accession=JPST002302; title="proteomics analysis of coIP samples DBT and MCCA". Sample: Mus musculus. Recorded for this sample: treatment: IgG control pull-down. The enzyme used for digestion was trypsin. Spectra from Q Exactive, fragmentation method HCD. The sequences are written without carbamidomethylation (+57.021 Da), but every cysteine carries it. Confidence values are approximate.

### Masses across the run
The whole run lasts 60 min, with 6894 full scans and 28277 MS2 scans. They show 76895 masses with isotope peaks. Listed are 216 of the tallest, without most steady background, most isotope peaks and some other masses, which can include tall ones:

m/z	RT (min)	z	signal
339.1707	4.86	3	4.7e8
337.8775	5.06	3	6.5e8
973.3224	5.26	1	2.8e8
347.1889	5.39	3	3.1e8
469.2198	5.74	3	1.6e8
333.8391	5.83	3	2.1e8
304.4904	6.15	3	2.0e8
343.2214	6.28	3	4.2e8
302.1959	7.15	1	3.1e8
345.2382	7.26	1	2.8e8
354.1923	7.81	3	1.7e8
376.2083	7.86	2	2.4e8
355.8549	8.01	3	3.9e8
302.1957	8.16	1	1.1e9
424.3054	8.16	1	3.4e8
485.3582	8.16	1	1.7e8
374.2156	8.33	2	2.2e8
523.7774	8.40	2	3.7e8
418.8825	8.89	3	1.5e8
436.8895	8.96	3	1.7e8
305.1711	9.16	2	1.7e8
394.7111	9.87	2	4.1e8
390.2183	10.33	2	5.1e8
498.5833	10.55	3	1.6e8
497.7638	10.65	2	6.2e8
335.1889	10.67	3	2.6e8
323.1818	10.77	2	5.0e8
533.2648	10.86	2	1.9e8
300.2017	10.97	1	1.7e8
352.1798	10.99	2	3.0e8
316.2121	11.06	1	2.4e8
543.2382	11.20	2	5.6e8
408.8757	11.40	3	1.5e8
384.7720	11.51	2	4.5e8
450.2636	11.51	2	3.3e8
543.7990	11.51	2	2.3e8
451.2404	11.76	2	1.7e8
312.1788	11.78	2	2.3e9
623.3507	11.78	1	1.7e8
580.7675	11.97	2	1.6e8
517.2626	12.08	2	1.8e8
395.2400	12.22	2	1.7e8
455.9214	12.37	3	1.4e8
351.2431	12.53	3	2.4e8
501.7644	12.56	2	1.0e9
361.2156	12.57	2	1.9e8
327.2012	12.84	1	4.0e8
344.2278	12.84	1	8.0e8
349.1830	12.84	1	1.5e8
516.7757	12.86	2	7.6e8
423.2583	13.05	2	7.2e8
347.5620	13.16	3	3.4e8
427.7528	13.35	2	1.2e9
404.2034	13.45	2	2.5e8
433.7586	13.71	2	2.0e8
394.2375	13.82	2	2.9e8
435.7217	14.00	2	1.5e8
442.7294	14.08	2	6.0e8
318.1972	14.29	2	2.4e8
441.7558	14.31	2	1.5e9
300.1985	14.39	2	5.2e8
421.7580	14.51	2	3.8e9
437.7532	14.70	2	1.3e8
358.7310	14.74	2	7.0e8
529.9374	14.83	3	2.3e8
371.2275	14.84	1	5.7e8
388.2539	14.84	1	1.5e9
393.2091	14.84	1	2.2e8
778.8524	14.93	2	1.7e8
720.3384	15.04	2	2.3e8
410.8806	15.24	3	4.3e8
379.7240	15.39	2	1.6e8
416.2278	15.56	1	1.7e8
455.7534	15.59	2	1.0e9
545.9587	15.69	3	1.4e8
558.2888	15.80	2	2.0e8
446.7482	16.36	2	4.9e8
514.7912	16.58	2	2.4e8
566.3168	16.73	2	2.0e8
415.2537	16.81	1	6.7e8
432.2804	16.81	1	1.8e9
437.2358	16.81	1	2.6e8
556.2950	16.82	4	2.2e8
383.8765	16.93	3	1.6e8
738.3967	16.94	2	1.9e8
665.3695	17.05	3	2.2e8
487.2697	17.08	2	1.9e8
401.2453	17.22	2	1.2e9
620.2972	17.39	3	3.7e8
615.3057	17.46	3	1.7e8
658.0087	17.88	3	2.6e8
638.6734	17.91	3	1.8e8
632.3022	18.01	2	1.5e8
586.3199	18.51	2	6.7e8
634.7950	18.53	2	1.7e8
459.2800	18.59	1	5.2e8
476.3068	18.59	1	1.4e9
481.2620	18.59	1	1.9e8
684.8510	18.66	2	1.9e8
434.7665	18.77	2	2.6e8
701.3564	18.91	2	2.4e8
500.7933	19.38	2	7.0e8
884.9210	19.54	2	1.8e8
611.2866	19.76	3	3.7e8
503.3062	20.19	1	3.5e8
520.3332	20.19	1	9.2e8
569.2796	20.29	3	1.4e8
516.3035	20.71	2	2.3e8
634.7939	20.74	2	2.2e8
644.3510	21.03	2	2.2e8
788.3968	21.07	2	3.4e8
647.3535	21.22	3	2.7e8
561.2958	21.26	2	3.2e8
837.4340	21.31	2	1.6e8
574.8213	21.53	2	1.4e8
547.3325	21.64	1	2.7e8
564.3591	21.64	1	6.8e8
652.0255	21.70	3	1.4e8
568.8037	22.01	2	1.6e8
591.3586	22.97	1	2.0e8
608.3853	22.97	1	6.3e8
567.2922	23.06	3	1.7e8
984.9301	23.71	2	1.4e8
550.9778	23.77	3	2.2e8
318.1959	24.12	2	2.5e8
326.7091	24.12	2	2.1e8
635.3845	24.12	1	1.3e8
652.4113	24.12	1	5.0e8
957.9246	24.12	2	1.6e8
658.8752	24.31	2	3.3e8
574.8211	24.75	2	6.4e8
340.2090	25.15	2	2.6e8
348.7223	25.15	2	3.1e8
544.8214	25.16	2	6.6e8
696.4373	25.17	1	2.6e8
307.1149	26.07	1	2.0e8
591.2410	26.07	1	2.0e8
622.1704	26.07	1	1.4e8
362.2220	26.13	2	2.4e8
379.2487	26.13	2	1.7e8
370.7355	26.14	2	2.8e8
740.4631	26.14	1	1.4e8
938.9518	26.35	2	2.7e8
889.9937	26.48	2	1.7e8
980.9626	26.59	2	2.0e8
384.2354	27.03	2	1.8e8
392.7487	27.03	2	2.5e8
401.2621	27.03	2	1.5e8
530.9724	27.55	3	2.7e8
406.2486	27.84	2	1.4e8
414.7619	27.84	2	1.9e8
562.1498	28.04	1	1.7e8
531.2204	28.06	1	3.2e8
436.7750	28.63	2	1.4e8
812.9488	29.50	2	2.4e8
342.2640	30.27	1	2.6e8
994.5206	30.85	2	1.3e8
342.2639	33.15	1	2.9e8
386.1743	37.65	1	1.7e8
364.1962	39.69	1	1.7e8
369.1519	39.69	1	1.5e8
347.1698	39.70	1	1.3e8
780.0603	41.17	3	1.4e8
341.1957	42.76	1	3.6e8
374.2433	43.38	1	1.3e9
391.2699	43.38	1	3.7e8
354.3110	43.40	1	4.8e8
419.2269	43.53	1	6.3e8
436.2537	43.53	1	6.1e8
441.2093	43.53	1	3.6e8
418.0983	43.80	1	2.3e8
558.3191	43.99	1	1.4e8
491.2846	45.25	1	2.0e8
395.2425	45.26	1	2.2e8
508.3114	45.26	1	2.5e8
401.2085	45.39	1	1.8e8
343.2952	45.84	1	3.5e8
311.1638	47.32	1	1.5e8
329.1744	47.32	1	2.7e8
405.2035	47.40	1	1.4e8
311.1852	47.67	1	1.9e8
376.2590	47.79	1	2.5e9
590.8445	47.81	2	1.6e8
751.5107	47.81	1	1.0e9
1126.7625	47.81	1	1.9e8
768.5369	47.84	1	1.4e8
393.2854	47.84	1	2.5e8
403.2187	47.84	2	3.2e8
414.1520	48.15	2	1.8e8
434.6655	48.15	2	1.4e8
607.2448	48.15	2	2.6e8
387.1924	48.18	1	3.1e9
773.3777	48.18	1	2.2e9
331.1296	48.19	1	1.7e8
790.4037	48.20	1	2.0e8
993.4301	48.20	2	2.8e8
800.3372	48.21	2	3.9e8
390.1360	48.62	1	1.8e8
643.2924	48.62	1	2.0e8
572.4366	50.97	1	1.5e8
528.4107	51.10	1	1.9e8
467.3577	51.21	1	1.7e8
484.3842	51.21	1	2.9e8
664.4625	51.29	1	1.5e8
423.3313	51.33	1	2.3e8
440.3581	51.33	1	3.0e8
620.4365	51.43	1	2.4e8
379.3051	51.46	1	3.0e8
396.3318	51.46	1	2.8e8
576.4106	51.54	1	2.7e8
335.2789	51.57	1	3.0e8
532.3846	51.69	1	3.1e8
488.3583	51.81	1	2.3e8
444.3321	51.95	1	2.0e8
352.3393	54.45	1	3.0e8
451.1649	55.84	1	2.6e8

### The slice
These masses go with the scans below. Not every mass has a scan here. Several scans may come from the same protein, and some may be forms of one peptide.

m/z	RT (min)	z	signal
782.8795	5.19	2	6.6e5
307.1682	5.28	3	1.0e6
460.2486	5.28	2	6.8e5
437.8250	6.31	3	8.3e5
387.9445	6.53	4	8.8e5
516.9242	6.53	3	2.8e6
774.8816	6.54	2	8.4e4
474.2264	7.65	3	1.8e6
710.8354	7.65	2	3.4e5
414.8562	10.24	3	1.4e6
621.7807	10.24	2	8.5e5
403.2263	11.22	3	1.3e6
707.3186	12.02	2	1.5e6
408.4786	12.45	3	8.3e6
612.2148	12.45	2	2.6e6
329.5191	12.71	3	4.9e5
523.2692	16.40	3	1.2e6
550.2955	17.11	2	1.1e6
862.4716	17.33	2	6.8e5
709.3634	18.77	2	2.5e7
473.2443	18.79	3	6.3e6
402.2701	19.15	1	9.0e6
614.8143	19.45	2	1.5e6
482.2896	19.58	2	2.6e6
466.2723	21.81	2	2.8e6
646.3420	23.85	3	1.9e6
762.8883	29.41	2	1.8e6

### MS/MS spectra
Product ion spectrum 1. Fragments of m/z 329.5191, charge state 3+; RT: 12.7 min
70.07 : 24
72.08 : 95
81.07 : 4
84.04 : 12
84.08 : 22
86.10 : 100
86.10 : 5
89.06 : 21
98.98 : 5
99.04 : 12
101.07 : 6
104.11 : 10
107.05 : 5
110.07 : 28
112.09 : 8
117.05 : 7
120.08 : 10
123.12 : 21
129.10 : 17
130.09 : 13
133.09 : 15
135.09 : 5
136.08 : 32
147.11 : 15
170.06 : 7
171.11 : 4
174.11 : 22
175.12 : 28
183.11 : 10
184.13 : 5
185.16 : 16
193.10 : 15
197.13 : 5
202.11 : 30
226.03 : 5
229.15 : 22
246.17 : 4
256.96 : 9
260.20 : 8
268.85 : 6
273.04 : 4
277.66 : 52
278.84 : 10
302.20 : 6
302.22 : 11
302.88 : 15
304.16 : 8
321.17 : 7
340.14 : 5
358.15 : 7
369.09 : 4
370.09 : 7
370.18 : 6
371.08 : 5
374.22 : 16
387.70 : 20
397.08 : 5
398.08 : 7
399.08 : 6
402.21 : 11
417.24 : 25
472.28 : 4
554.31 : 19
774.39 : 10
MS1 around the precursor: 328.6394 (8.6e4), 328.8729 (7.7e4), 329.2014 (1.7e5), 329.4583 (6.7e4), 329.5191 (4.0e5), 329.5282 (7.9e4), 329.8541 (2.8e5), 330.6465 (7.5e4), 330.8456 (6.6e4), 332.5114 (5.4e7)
Peaks accounted for: [(175.12, "y1 +R"), (304.16, "y2 +E"), (417.24, "y3 +L"), (554.31, "y4 +H"), (277.66, "y4^2+"), (774.39, "y6 +GY"), (387.70, "y6^2+"), (185.16, "a2"), (171.11, "int IG"), (358.15, "int GYH"), (72.08, "immonium V"), (84.04, "immonium E-H2O"), (86.10, "immonium L/I"), (110.07, "immonium H"), (112.09, "immonium R-NH3"), (136.08, "immonium Y")]
Candidates, best first:
- VIGYHLER [0.99]

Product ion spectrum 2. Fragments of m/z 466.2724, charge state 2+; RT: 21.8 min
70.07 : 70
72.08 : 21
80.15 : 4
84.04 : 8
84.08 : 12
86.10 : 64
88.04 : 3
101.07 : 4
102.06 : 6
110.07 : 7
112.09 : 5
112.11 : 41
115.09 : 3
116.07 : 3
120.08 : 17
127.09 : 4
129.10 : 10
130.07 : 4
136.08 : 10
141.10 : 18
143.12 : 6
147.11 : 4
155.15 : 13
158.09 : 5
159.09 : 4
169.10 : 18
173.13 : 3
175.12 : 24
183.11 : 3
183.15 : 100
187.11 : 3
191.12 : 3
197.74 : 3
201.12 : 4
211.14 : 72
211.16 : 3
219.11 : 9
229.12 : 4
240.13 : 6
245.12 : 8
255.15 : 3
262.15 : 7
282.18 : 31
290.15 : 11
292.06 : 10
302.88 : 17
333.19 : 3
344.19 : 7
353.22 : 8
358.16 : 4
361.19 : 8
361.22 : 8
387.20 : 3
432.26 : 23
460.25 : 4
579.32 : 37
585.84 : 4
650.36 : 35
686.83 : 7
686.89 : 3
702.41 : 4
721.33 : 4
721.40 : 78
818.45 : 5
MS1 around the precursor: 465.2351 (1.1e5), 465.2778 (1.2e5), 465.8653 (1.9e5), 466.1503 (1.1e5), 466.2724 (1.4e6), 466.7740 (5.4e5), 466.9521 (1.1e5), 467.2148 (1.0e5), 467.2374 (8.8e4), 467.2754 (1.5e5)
Peaks accounted for: [(175.12, "y1 +R"), (262.15, "y2 +S"), (361.22, "y3 +V"), (432.26, "y4 +A"), (579.32, "y5 +F"), (650.36, "y6 +A"), (721.40, "y7 +A"), (211.14, "b2 +(+26.02)-LA"), (282.18, "b3 +A"), (353.22, "b4 +A"), (158.09, "y1-NH3"), (245.12, "y2-NH3"), (344.19, "y3-NH3"), (112.11, "a1"), (183.15, "a2"), (169.10, "int VS-H2O"), (187.11, "int VS"), (191.12, "int AF-CO"), (219.11, "int AF"), (290.15, "int AAF"), (361.19, "int AAAF"), (72.08, "immonium V"), (86.10, "immonium L/I"), (112.09, "immonium R-NH3"), (120.08, "immonium F")]
Candidates, best first:
- (+26.02)-LAAAFAVSR [0.75]

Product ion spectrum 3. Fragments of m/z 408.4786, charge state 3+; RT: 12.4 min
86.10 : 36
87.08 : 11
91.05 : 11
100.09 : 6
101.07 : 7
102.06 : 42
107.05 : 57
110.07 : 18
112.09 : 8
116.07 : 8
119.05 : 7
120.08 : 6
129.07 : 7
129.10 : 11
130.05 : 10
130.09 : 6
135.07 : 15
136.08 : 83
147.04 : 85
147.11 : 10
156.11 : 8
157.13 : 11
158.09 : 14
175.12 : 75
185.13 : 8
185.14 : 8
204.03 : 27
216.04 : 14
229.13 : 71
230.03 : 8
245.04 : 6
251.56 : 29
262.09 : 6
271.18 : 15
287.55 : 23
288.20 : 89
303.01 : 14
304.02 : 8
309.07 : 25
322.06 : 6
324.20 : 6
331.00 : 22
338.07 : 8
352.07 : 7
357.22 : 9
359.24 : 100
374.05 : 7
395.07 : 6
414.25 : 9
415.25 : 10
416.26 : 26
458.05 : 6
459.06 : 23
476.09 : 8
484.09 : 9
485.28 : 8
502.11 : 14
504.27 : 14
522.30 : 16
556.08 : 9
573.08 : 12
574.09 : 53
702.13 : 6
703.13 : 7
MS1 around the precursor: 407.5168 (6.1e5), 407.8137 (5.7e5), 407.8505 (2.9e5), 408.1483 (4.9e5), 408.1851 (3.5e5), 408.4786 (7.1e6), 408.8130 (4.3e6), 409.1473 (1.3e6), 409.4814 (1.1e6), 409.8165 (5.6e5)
Peaks accounted for: [(175.12, "y1 +R"), (288.20, "y2 +L"), (359.24, "y3 +A"), (522.30, "y4 +Y"), (458.05, "b3 +M(+15.99)E(+52.91)Q"), (573.08, "b4 +D"), (702.13, "b5 +E"), (158.09, "y1-NH3"), (271.18, "y2-NH3"), (86.10, "immonium L/I"), (101.07, "immonium Q"), (102.06, "immonium E"), (112.09, "immonium R-NH3"), (136.08, "immonium Y")]
Candidates, best first:
- M(+15.99)EQDEYALR and an iron(III) ion in place of three protons (+52.911 Da), position not fixed by the fragments [0.90]

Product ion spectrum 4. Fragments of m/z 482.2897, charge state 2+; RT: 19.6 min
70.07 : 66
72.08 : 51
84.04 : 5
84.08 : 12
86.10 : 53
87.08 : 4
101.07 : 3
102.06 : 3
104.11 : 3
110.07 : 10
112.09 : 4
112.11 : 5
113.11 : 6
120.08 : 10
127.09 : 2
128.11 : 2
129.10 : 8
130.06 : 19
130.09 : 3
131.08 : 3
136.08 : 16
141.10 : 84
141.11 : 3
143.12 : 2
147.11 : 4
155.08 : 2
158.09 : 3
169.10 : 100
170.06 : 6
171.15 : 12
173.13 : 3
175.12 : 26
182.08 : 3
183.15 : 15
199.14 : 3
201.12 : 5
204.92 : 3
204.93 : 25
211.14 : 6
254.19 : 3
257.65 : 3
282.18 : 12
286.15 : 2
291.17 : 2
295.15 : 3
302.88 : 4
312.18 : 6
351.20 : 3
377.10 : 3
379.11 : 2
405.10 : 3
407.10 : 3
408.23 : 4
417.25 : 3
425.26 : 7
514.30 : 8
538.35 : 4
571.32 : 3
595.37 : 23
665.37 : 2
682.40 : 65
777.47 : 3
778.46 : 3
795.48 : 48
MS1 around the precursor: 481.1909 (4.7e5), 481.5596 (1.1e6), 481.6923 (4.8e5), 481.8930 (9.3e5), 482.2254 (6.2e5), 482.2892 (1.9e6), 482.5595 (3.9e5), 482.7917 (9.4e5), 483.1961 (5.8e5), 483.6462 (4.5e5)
Peaks accounted for: [(175.12, "y1 +R"), (312.18, "y2 +H"), (425.26, "y3 +L"), (538.35, "y4 +L"), (595.37, "y5 +G"), (682.40, "y6 +S"), (795.48, "y7 +L"), (169.10, "b2 +(+26.02)-AA"), (282.18, "b3 +L"), (158.09, "y1-NH3"), (295.15, "y2-NH3"), (665.37, "y6-NH3"), (777.47, "y7-H2O"), (778.46, "y7-NH3"), (351.20, "b4-H2O"), (408.23, "b5-H2O"), (70.07, "a1"), (141.10, "a2"), (254.19, "a3"), (173.13, "int LS-CO"), (201.12, "int LS"), (86.10, "immonium L/I"), (110.07, "immonium H"), (112.09, "immonium R-NH3")]
Candidates, best first:
- (+26.02)-AALSGLLHR [0.75]

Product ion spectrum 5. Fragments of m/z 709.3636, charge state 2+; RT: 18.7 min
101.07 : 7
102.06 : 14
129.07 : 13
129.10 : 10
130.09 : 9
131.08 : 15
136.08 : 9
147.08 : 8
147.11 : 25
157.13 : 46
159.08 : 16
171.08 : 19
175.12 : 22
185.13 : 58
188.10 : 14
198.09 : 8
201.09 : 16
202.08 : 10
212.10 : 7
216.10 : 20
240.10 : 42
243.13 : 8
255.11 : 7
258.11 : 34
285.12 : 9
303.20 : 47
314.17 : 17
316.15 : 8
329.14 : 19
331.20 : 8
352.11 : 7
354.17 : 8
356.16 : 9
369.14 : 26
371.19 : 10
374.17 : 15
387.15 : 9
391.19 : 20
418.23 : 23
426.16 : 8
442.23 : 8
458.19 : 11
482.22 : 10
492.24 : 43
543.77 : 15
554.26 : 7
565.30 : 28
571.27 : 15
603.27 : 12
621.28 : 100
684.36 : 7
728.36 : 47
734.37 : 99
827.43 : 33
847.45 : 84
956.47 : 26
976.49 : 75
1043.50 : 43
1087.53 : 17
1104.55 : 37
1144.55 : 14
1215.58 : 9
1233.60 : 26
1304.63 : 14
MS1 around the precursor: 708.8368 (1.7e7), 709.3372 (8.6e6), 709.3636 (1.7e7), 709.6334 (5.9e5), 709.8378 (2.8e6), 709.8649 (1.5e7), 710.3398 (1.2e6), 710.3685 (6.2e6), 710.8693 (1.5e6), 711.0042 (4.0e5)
Peaks accounted for: [(175.12, "y1 +R"), (391.19, "y3 +SE"), (492.24, "y4 +T"), (621.28, "y5 +E"), (734.37, "y6 +I"), (847.45, "y7 +L"), (976.49, "y8 +E"), (1104.55, "y9 +Q"), (1233.60, "y10 +E"), (1304.63, "y11 +A"), (185.13, "b2 +LA"), (314.17, "b3 +E"), (442.23, "b4 +Q"), (571.27, "b5 +E"), (684.36, "b6 +L"), (374.17, "y3-NH3"), (603.27, "y5-H2O"), (1087.53, "y9-NH3"), (543.77, "y9-H2O^2+"), (1215.58, "y10-H2O"), (157.13, "a2"), (201.09, "int AE"), (240.10, "int EQ-H2O"), (243.13, "int EL"), (258.11, "int EQ"), (329.14, "int AEQ"), (369.14, "int EQE-H2O"), (371.19, "int QEL"), (387.15, "int EQE"), (458.19, "int AEQE"), (101.07, "immonium Q"), (102.06, "immonium E")]
Candidates, best first:
- LAEQELIETSER [0.99]

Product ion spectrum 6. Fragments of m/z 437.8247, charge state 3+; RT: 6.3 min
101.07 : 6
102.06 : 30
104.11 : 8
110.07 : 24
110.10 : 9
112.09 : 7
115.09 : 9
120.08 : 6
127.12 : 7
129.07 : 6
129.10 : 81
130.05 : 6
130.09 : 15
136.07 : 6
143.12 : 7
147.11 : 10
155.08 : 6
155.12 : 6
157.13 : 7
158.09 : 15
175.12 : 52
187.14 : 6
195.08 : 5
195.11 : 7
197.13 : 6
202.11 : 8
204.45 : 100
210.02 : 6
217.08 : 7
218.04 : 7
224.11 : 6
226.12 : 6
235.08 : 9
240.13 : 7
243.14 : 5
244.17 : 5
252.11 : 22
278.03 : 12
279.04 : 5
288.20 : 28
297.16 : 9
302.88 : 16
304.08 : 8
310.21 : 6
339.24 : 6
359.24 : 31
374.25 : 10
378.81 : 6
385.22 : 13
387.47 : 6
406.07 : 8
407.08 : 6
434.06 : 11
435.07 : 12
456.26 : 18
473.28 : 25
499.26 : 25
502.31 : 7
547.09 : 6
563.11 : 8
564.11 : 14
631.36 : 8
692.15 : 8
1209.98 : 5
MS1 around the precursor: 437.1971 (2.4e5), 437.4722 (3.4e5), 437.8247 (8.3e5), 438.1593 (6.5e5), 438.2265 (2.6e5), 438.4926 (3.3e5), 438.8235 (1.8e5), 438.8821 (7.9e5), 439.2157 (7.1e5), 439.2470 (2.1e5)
Peaks accounted for: [(175.12, "y1 +R"), (288.20, "y2 +L"), (359.24, "y3 +A"), (473.28, "y4 +N"), (252.11, "b2 +NH"), (434.06, "b3 +E(+52.91)"), (563.11, "b4 +E"), (692.15, "b5 +E"), (158.09, "y1-NH3"), (456.26, "y4-NH3"), (235.08, "b2-NH3"), (224.11, "a2"), (406.07, "a3"), (102.06, "immonium E"), (110.07, "immonium H"), (112.09, "immonium R-NH3")]
Candidates, best first:
- NHEEEM(+15.99)NALR + an iron(III) ion in place of three protons (+52.911 Da) (site open) [0.90]

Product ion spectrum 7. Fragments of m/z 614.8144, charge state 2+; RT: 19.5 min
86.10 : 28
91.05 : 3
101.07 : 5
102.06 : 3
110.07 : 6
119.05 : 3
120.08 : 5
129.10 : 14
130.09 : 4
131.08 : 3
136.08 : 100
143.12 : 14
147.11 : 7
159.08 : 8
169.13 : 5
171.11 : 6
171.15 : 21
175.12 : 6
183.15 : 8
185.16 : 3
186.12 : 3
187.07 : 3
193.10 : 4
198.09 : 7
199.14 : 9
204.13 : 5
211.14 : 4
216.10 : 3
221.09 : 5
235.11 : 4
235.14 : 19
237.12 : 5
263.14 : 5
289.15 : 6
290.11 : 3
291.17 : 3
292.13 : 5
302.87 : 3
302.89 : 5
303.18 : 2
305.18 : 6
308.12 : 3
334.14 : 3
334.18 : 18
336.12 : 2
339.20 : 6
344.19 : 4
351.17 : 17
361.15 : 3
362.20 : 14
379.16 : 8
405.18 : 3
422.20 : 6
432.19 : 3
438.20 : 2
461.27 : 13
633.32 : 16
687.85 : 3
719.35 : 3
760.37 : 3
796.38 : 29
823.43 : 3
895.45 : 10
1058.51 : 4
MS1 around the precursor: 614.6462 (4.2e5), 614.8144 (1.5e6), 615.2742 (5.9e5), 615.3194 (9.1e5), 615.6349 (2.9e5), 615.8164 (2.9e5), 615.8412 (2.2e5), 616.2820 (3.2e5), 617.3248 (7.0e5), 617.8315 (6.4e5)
Peaks accounted for: [(147.11, "y1 +K"), (204.13, "y2 +G"), (305.18, "y3 +T"), (362.20, "y4 +G"), (461.27, "y5 +V"), (633.32, "y7 +GD"), (796.38, "y8 +Y"), (895.45, "y9 +V"), (1058.51, "y10 +Y"), (171.11, "b2 +GL"), (334.18, "b3 +Y"), (129.10, "y1-H2O"), (130.09, "y1-NH3"), (186.12, "y2-H2O"), (344.19, "y4-H2O"), (143.12, "a2"), (131.08, "int GT-CO"), (159.08, "int GT"), (193.10, "int YG-CO"), (198.09, "int GTG-H2O"), (216.10, "int GTG"), (221.09, "int YG"), (235.14, "int YV-CO"), (263.14, "int YV"), (336.12, "int YGD"), (86.10, "immonium L/I"), (136.08, "immonium Y")]
Candidates, best first:
- GLYVYGDVGTGK [0.99]

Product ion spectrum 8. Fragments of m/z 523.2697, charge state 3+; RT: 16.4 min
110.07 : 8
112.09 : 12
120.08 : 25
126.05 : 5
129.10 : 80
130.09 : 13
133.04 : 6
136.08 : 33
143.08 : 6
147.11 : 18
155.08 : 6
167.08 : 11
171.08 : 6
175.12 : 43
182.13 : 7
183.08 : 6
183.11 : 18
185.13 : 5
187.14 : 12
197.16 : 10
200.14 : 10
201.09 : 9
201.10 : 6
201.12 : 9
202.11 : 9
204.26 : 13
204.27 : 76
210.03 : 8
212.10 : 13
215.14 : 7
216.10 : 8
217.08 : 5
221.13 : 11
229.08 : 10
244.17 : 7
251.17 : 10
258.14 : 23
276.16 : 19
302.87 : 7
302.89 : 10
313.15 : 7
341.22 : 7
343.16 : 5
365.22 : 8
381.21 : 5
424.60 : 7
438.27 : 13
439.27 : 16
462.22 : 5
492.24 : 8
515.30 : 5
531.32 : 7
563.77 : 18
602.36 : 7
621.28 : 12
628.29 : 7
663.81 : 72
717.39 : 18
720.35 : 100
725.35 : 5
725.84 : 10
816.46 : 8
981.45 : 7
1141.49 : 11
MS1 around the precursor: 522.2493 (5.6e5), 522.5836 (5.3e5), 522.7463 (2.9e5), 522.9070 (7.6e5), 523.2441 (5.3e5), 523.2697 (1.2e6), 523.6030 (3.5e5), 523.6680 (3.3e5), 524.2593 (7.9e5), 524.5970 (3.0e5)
Peaks accounted for: [(147.11, "y1 +K"), (276.16, "y2 +E"), (628.29, "y5 +SHQ"), (343.16, "y6^2+ +G"), (720.35, "y13^2+"), (129.10, "y1-H2O"), (130.09, "y1-NH3"), (258.14, "y2-H2O"), (110.07, "immonium H"), (112.09, "immonium R-NH3")]
Candidates, best first:
- KHLSSSSRGSHQEK [0.80]

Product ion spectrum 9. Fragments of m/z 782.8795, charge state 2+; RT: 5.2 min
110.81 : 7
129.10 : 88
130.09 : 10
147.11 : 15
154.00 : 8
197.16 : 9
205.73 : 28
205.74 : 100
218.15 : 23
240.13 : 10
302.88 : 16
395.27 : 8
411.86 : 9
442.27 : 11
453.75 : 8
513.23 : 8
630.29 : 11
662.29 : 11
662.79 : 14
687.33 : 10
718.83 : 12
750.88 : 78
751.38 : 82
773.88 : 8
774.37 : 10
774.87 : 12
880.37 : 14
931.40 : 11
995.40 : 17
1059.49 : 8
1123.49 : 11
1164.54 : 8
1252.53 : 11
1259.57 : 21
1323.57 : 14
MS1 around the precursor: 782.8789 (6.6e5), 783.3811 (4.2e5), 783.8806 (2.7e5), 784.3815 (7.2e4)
Peaks accounted for: [(147.11, "y1 +K"), (218.15, "y2 +A"), (880.37, "y7"), (995.40, "y8 +D"), (1123.49, "y9 +K"), (1252.53, "y10 +E"), (1323.57, "y11 +A"), (662.29, "y11^2+"), (718.83, "y12^2+ +L"), (442.27, "b4"), (129.10, "y1-H2O"), (130.09, "y1-NH3"), (687.33, "y6-CH4SO"), (931.40, "y8-CH4SO"), (1059.49, "y9-CH4SO"), (1259.57, "y11-CH4SO"), (630.29, "y11-CH4SO^2+"), (750.88, "prec-CH4SO^2+"), (773.88, "prec-H2O^2+"), (662.79, "y11^2+ isotope"), (751.38, "prec-CH4SO^2+ isotope"), (774.37, "prec-H2O^2+ isotope"), (774.87, "prec-H2O^2+ 2nd isotope")]
Candidates, best first:
- KLAEKDEEM(+15.99)EQAK [0.99]

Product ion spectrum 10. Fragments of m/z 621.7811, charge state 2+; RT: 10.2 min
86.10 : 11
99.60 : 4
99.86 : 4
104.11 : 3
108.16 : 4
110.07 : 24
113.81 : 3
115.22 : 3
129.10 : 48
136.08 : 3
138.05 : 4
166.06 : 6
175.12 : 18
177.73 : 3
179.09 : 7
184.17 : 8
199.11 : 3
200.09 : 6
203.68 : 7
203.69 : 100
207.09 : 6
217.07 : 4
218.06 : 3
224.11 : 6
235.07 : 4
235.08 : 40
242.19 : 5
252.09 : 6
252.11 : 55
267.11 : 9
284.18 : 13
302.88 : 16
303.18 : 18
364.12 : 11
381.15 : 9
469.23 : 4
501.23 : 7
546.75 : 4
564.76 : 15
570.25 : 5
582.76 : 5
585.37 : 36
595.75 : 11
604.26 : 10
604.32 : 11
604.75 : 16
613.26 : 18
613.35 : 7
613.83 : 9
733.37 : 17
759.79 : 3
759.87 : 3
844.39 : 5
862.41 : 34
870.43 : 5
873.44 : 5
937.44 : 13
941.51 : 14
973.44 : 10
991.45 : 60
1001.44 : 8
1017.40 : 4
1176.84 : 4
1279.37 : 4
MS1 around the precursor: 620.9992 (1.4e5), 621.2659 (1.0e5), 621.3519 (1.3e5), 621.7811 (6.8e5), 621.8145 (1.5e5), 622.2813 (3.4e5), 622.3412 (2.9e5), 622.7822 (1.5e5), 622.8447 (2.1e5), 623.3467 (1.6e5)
Peaks accounted for: [(175.12, "y1 +R"), (604.32, "y5"), (733.37, "y6 +E"), (862.41, "y7 +E"), (991.45, "y8 +E"), (564.76, "y9^2+ +H"), (252.11, "b2 +NH"), (381.15, "b3 +E"), (844.39, "y7-H2O"), (973.44, "y8-H2O"), (235.08, "b2-NH3"), (364.12, "b3-NH3"), (224.11, "a2"), (613.26, "prec-NH3^2+"), (267.11, "int HE"), (86.10, "immonium L/I"), (110.07, "immonium H")]
Candidates, best first:
- NHEEEMNALR [0.99]

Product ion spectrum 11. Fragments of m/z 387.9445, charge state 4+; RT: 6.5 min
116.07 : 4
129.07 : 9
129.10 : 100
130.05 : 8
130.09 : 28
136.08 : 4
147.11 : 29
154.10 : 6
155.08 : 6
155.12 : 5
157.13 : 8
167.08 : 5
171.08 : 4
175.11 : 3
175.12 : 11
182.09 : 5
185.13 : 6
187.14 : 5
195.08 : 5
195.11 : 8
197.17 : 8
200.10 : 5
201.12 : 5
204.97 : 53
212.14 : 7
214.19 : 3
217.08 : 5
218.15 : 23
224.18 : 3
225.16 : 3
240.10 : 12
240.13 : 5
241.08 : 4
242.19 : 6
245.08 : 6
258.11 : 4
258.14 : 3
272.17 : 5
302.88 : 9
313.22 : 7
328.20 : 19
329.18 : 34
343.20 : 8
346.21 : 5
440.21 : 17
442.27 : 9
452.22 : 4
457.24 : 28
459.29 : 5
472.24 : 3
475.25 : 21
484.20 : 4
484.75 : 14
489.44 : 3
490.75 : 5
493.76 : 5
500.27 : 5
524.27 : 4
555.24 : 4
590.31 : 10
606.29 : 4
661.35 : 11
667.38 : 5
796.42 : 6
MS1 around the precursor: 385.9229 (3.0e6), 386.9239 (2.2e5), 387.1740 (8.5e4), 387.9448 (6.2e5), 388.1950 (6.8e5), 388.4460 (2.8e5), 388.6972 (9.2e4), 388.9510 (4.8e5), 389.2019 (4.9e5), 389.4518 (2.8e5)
Relative to scan 9, this peptide measures about 16.00 Da lighter. The peaks in common include scan 9's b4, y1 and y2.
Peaks accounted for: [(147.11, "y1 +K"), (218.15, "y2 +A"), (346.21, "y3 +Q"), (475.25, "y4 +E"), (606.29, "y5 +M"), (242.19, "b2 +KL"), (313.22, "b3 +A"), (442.27, "b4 +E"), (343.20, "b6^2+ +KD"), (472.24, "b8^2+ +EE"), (129.10, "y1-H2O"), (130.09, "y1-NH3"), (201.12, "y2-NH3"), (328.20, "y3-H2O"), (329.18, "y3-NH3"), (457.24, "y4-H2O"), (224.18, "b2-H2O"), (225.16, "b2-NH3"), (667.38, "b6-H2O"), (796.42, "b7-H2O"), (214.19, "a2")]
Candidates, best first:
- KLAEKDEEMEQAK [0.99]

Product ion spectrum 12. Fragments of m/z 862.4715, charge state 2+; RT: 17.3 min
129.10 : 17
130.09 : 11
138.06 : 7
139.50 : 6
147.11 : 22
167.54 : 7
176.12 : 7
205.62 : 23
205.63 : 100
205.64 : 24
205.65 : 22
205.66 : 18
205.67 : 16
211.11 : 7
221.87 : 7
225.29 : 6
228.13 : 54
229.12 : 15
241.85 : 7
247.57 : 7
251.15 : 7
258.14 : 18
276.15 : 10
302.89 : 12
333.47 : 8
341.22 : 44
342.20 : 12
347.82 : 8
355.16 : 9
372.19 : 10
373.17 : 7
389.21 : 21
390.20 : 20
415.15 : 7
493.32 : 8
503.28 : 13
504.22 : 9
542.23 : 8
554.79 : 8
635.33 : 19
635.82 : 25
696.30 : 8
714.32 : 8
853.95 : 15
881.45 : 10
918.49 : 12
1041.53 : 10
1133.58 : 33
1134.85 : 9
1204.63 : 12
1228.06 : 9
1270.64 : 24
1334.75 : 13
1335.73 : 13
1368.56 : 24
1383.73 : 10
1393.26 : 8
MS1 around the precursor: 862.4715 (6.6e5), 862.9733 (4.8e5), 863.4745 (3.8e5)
Peaks accounted for: [(147.11, "y1 +K"), (276.15, "y2 +T(+27.99)"), (390.20, "y3 +N"), (503.28, "y4 +I"), (918.49, "y8"), (1133.58, "y10 +SQ"), (1270.64, "y11 +H"), (635.82, "y11^2+"), (1383.73, "y12 +L"), (228.13, "b2 +VQ"), (341.22, "b3 +L"), (554.79, "b10^2+"), (1334.75, "b12 +LI"), (129.10, "y1-H2O"), (130.09, "y1-NH3"), (258.14, "y2-H2O"), (372.19, "y3-H2O"), (373.17, "y3-NH3"), (211.11, "b2-NH3"), (1204.63, "b11-NH3"), (853.95, "prec-NH3^2+"), (251.15, "int LH")]
Candidates, best first:
- VQLLHSQNTSLINT(+27.99)K [0.90]

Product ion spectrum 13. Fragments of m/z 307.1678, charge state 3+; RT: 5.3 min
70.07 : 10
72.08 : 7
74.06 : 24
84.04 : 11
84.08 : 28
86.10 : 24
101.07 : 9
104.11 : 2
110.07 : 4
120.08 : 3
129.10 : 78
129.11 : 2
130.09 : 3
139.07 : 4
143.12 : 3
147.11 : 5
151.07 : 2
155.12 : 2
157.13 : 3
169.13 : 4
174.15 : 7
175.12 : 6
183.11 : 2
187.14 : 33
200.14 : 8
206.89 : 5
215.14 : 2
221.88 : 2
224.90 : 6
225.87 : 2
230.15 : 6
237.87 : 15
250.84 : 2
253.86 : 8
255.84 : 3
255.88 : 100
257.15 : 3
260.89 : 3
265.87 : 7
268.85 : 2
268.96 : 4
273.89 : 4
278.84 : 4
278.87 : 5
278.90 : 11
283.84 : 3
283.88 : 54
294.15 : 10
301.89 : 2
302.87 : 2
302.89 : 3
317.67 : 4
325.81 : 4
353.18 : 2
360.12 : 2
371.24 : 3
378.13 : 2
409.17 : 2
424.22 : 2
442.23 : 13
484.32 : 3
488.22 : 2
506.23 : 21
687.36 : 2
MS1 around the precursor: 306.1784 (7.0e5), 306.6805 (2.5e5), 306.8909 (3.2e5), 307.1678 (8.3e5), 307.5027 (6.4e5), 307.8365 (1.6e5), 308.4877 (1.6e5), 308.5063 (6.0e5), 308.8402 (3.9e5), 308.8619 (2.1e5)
Peaks accounted for: [(147.11, "y1 +K"), (74.06, "y1^2+"), (294.15, "y2 +M(+15.99)"), (409.17, "y3 +N(+0.98)"), (506.23, "y4 +P"), (317.67, "y5^2+ +K"), (353.18, "y6^2+ +A"), (215.14, "b2 +TL"), (129.10, "y1-H2O"), (130.09, "y1-NH3"), (230.15, "y2-CH4SO"), (442.23, "y4-CH4SO"), (488.22, "y4-H2O"), (187.14, "a2"), (360.12, "int PN(+0.98)M(+15.99)"), (70.07, "immonium P"), (84.08, "immonium K-NH3"), (86.10, "immonium L/I")]
Candidates, best first:
- TLAKPN(+0.98)M(+15.99)K [0.85]

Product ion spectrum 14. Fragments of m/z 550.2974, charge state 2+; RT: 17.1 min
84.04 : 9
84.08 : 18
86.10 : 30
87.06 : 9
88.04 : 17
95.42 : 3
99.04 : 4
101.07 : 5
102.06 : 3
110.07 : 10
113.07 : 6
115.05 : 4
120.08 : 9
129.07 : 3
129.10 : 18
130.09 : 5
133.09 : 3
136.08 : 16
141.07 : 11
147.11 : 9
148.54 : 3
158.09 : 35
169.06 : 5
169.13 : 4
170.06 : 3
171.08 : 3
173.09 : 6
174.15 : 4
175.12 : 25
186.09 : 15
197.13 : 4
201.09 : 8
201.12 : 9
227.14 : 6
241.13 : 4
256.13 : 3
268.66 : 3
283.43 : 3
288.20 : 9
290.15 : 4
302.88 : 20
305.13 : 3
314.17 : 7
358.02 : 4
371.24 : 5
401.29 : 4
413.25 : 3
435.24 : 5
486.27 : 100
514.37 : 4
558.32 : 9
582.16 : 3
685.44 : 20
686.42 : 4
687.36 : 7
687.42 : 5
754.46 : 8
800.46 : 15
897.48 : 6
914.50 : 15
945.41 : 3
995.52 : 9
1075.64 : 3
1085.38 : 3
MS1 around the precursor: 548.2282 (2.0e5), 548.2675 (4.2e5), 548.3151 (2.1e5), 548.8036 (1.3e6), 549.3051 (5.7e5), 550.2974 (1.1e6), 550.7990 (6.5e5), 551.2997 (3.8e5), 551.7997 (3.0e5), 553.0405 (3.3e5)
Peaks accounted for: [(175.12, "y1 +R"), (288.20, "y2 +L"), (401.29, "y3 +L"), (514.37, "y4 +L"), (685.44, "y6 +GN"), (800.46, "y7 +N(+0.98)"), (914.50, "y8 +N"), (186.09, "b2 +NA"), (897.48, "y8-NH3"), (169.06, "b2-NH3"), (87.06, "a1"), (158.09, "a2"), (86.10, "immonium L/I")]
Candidates, best first:
- NANN(+0.98)GNLLLR [0.98]

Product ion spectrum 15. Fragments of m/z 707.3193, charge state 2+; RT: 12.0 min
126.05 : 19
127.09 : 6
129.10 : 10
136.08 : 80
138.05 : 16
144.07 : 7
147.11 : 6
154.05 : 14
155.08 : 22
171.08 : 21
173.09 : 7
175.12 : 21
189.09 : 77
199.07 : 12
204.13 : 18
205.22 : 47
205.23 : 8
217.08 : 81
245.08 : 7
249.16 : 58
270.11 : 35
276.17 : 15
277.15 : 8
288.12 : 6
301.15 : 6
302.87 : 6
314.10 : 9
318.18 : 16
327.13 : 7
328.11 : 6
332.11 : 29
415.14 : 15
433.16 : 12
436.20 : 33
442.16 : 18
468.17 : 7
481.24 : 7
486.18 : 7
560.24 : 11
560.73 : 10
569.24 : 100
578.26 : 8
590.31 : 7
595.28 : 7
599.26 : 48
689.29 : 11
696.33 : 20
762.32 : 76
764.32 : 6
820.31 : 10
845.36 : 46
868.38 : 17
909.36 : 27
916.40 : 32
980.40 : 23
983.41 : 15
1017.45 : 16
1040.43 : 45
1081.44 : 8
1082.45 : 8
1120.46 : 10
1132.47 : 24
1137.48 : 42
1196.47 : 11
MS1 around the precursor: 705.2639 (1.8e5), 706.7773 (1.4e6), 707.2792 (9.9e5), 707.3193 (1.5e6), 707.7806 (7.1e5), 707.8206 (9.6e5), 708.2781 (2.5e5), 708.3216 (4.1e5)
Peaks accounted for: [(147.11, "y1 +K"), (204.13, "y2 +G"), (318.18, "y3 +N"), (481.24, "y4 +Y"), (595.28, "y5 +N"), (696.33, "y6 +T"), (868.38, "y8 +GD"), (983.41, "y9 +D"), (1040.43, "y10 +G"), (1137.48, "y11 +P"), (569.24, "y11^2+"), (277.15, "b2 +IY"), (129.10, "y1-H2O"), (301.15, "y3-NH3"), (578.26, "y5-NH3"), (1120.46, "y11-NH3"), (560.24, "y11-H2O^2+"), (560.73, "y11-NH3^2+"), (249.16, "a2"), (270.11, "int PGD"), (327.13, "int PGDG"), (442.16, "int PGDGD"), (136.08, "immonium Y")]
Candidates, best first:
- IYPGDGDTNYNGK [0.99]

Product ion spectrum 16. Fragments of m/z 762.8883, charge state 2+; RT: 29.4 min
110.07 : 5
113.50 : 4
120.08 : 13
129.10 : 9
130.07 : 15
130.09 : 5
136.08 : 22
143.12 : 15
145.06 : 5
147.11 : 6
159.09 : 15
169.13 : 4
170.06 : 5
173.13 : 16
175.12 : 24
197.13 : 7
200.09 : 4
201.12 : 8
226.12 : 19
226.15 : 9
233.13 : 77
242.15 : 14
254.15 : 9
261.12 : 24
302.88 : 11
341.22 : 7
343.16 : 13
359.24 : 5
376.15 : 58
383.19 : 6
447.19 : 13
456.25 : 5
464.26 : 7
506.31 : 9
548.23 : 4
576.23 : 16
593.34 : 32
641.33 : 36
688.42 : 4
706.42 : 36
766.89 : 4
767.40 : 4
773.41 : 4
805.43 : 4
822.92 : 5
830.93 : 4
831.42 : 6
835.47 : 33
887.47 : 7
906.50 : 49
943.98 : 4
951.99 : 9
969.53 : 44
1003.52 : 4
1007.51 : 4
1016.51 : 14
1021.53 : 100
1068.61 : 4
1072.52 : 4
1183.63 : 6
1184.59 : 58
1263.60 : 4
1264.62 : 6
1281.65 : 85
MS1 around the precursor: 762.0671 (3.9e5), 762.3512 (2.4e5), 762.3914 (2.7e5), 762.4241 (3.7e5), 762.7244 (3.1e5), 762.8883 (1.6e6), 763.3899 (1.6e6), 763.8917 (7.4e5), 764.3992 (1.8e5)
Peaks accounted for: [(175.12, "y1 +R"), (359.24, "y3 +AL"), (506.31, "y4 +F"), (593.34, "y5 +S"), (706.42, "y6 +L"), (835.47, "y7 +E"), (906.50, "y8 +A"), (1021.53, "y9 +D"), (1184.59, "y10 +Y"), (1281.65, "y11 +P"), (641.33, "y11^2+"), (145.06, "b2 +GS"), (1003.52, "y9-H2O"), (1264.62, "y11-NH3"), (226.12, "b3-H2O"), (169.13, "int VP-CO"), (173.13, "int LS-CO"), (197.13, "int VP"), (201.12, "int LS"), (233.13, "int PY-CO"), (261.12, "int PY"), (376.15, "int PYD"), (447.19, "int PYDA"), (576.23, "int PYDAE"), (120.08, "immonium F"), (136.08, "immonium Y")]
Candidates, best first:
- GSVPYDAELSFALR [0.99]

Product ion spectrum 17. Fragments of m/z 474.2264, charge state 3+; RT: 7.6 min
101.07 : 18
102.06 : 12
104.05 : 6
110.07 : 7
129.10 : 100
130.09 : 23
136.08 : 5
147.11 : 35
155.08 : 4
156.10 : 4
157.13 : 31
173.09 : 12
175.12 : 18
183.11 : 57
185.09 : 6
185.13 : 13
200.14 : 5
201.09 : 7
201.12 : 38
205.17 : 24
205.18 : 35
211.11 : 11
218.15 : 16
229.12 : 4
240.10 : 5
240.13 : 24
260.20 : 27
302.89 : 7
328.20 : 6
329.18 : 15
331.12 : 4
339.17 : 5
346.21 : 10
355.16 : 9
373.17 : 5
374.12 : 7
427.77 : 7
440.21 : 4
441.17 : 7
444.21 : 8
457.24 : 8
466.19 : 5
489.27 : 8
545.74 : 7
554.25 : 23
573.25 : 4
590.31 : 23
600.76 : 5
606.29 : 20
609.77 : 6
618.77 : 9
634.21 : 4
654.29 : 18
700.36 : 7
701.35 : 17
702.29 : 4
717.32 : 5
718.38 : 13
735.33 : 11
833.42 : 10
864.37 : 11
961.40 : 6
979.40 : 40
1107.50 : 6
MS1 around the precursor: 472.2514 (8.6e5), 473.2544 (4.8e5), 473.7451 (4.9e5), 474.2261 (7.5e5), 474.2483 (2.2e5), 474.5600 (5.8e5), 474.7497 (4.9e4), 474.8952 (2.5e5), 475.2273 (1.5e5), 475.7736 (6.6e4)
Compared with scan 11, the neutral mass is about 128.09 Da lighter. Recurring here: that scan's y1, y2, y3 and y5. Shifted by that mass: that scan's b3 to 185.13 (b2 here).
Peaks accounted for: [(147.11, "y1 +K"), (218.15, "y2 +A"), (346.21, "y3 +Q"), (606.29, "y5 +ME"), (735.33, "y6 +E"), (864.37, "y7 +E"), (979.40, "y8 +D"), (1107.50, "y9 +K"), (554.25, "y9^2+"), (618.77, "y10^2+ +E"), (654.29, "y11^2+ +A"), (185.13, "b2 +LA"), (129.10, "y1-H2O"), (130.09, "y1-NH3"), (200.14, "y2-H2O"), (201.12, "y2-NH3"), (328.20, "y3-H2O"), (329.18, "y3-NH3"), (457.24, "y4-H2O"), (717.32, "y6-H2O"), (961.40, "y8-H2O"), (545.74, "y9-NH3^2+"), (609.77, "y10-H2O^2+"), (157.13, "a2"), (355.16, "int EKD-H2O"), (373.17, "int EKD"), (374.12, "int DEE"), (444.21, "int AEKD"), (101.07, "immonium Q"), (102.06, "immonium E"), (104.05, "immonium M")]
Candidates, best first:
- LAEKDEEMEQAK [0.99]

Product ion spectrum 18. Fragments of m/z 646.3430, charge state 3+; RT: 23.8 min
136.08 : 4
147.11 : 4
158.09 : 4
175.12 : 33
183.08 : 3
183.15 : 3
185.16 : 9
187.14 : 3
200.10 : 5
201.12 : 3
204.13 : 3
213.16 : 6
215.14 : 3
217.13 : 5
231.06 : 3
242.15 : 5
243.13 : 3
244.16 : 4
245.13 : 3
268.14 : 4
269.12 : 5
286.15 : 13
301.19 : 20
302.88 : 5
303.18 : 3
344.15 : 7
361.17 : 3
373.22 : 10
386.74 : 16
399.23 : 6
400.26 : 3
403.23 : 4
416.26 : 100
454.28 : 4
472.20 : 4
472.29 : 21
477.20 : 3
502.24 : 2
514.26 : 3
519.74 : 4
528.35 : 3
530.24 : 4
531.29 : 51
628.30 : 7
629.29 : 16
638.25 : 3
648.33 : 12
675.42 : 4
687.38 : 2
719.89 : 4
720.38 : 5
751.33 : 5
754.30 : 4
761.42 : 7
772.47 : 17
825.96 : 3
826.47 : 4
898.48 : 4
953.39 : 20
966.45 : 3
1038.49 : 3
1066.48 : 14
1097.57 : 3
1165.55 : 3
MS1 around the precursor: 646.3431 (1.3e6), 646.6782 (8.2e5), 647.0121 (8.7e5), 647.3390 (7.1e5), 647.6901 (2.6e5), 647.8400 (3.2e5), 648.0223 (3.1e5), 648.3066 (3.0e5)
Peaks accounted for: [(147.11, "y1 +K"), (204.13, "y2 +G"), (301.19, "y3 +P"), (400.26, "y4 +V"), (528.35, "y5 +K"), (675.42, "y6 +F"), (772.47, "y7 +P"), (386.74, "y7^2+"), (200.10, "b2 +AQ"), (638.25, "b6"), (751.33, "b7 +L"), (953.39, "b9 +SD"), (477.20, "b9^2+"), (1066.48, "b10 +I"), (1165.55, "b11 +V"), (183.08, "b2-NH3"), (1038.49, "a10"), (373.22, "int PFK"), (472.29, "int VPFK")]
Candidates, best first:
- AQDEGHLSDIVPFKVPGK [0.99]

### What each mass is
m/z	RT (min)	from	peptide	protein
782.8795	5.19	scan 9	KLAEKDEEM(+15.99)EQAK	Myh6 (or a close relative)
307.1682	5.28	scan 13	TLAKPN(+0.98)M(+15.99)K	Hadhb
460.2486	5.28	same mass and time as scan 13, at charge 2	TLAKPN(+0.98)M(+15.99)K	Hadhb
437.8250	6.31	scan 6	NHEEEM(+15.99)NALR plus an iron(III) ion in place of three protons (+52.911 Da), site not determined	KRT14 of Homo sapiens (or a close relative), a contaminant
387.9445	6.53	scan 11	KLAEKDEEMEQAK	Myh6 (or a close relative)
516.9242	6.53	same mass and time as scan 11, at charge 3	KLAEKDEEMEQAK	Myh6 (or a close relative)
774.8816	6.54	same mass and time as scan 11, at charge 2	KLAEKDEEMEQAK	Myh6 (or a close relative)
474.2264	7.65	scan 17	LAEKDEEMEQAK	Myh6 (or a close relative)
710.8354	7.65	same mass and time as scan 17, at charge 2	LAEKDEEMEQAK	Myh6 (or a close relative)
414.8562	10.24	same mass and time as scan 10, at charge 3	NHEEEMNALR	KRT14 of Homo sapiens (or a close relative), a contaminant
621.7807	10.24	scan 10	NHEEEMNALR	KRT14 of Homo sapiens (or a close relative), a contaminant
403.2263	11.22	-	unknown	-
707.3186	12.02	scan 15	IYPGDGDTNYNGK	Ighv1-82
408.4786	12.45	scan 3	M(+15.99)EQDEYALR and an iron(III) ion in place of three protons (+52.911 Da), position not fixed by the fragments	Hadhb
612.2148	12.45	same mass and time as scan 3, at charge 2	M(+15.99)EQDEYALR plus an iron(III) ion in place of three protons (+52.911 Da), site not determined	Hadhb
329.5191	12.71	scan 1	VIGYHLER	Ttn
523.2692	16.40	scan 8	KHLSSSSRGSHQEK (uncertain)	-
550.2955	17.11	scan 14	NANN(+0.98)GNLLLR	Ssb
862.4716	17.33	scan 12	VQLLHSQNTSLINT(+27.99)K	a variant or close relative of Myh6
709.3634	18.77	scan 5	LAEQELIETSER	Myh6 (or a close relative)
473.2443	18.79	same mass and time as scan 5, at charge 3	LAEQELIETSER	Myh6 (or a close relative)
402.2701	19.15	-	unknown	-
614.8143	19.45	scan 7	GLYVYGDVGTGK	Afg1l
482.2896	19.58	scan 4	(+26.02)-AALSGLLHR (uncertain)	Hadhb, if the peptide is right
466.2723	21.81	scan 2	(+26.02)-LAAAFAVSR (uncertain)	Hadhb, if the peptide is right
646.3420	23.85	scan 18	AQDEGHLSDIVPFKVPGK	Hadhb
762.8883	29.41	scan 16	GSVPYDAELSFALR	Snta1

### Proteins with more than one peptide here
- Scans 3, 13 and 18: 3 peptides of Trifunctional enzyme subunit beta, mitochondrial (Hadhb, Q99JY0). These scans cover residues 46-53, 240-248 and 256-273 of its 475 residues. Scans 2 and 4 may belong here too.
- Scans 5, 9, 11, 12 and 17: 4 peptides of Myosin-6 (Myh6, Q02566) or of its close relatives.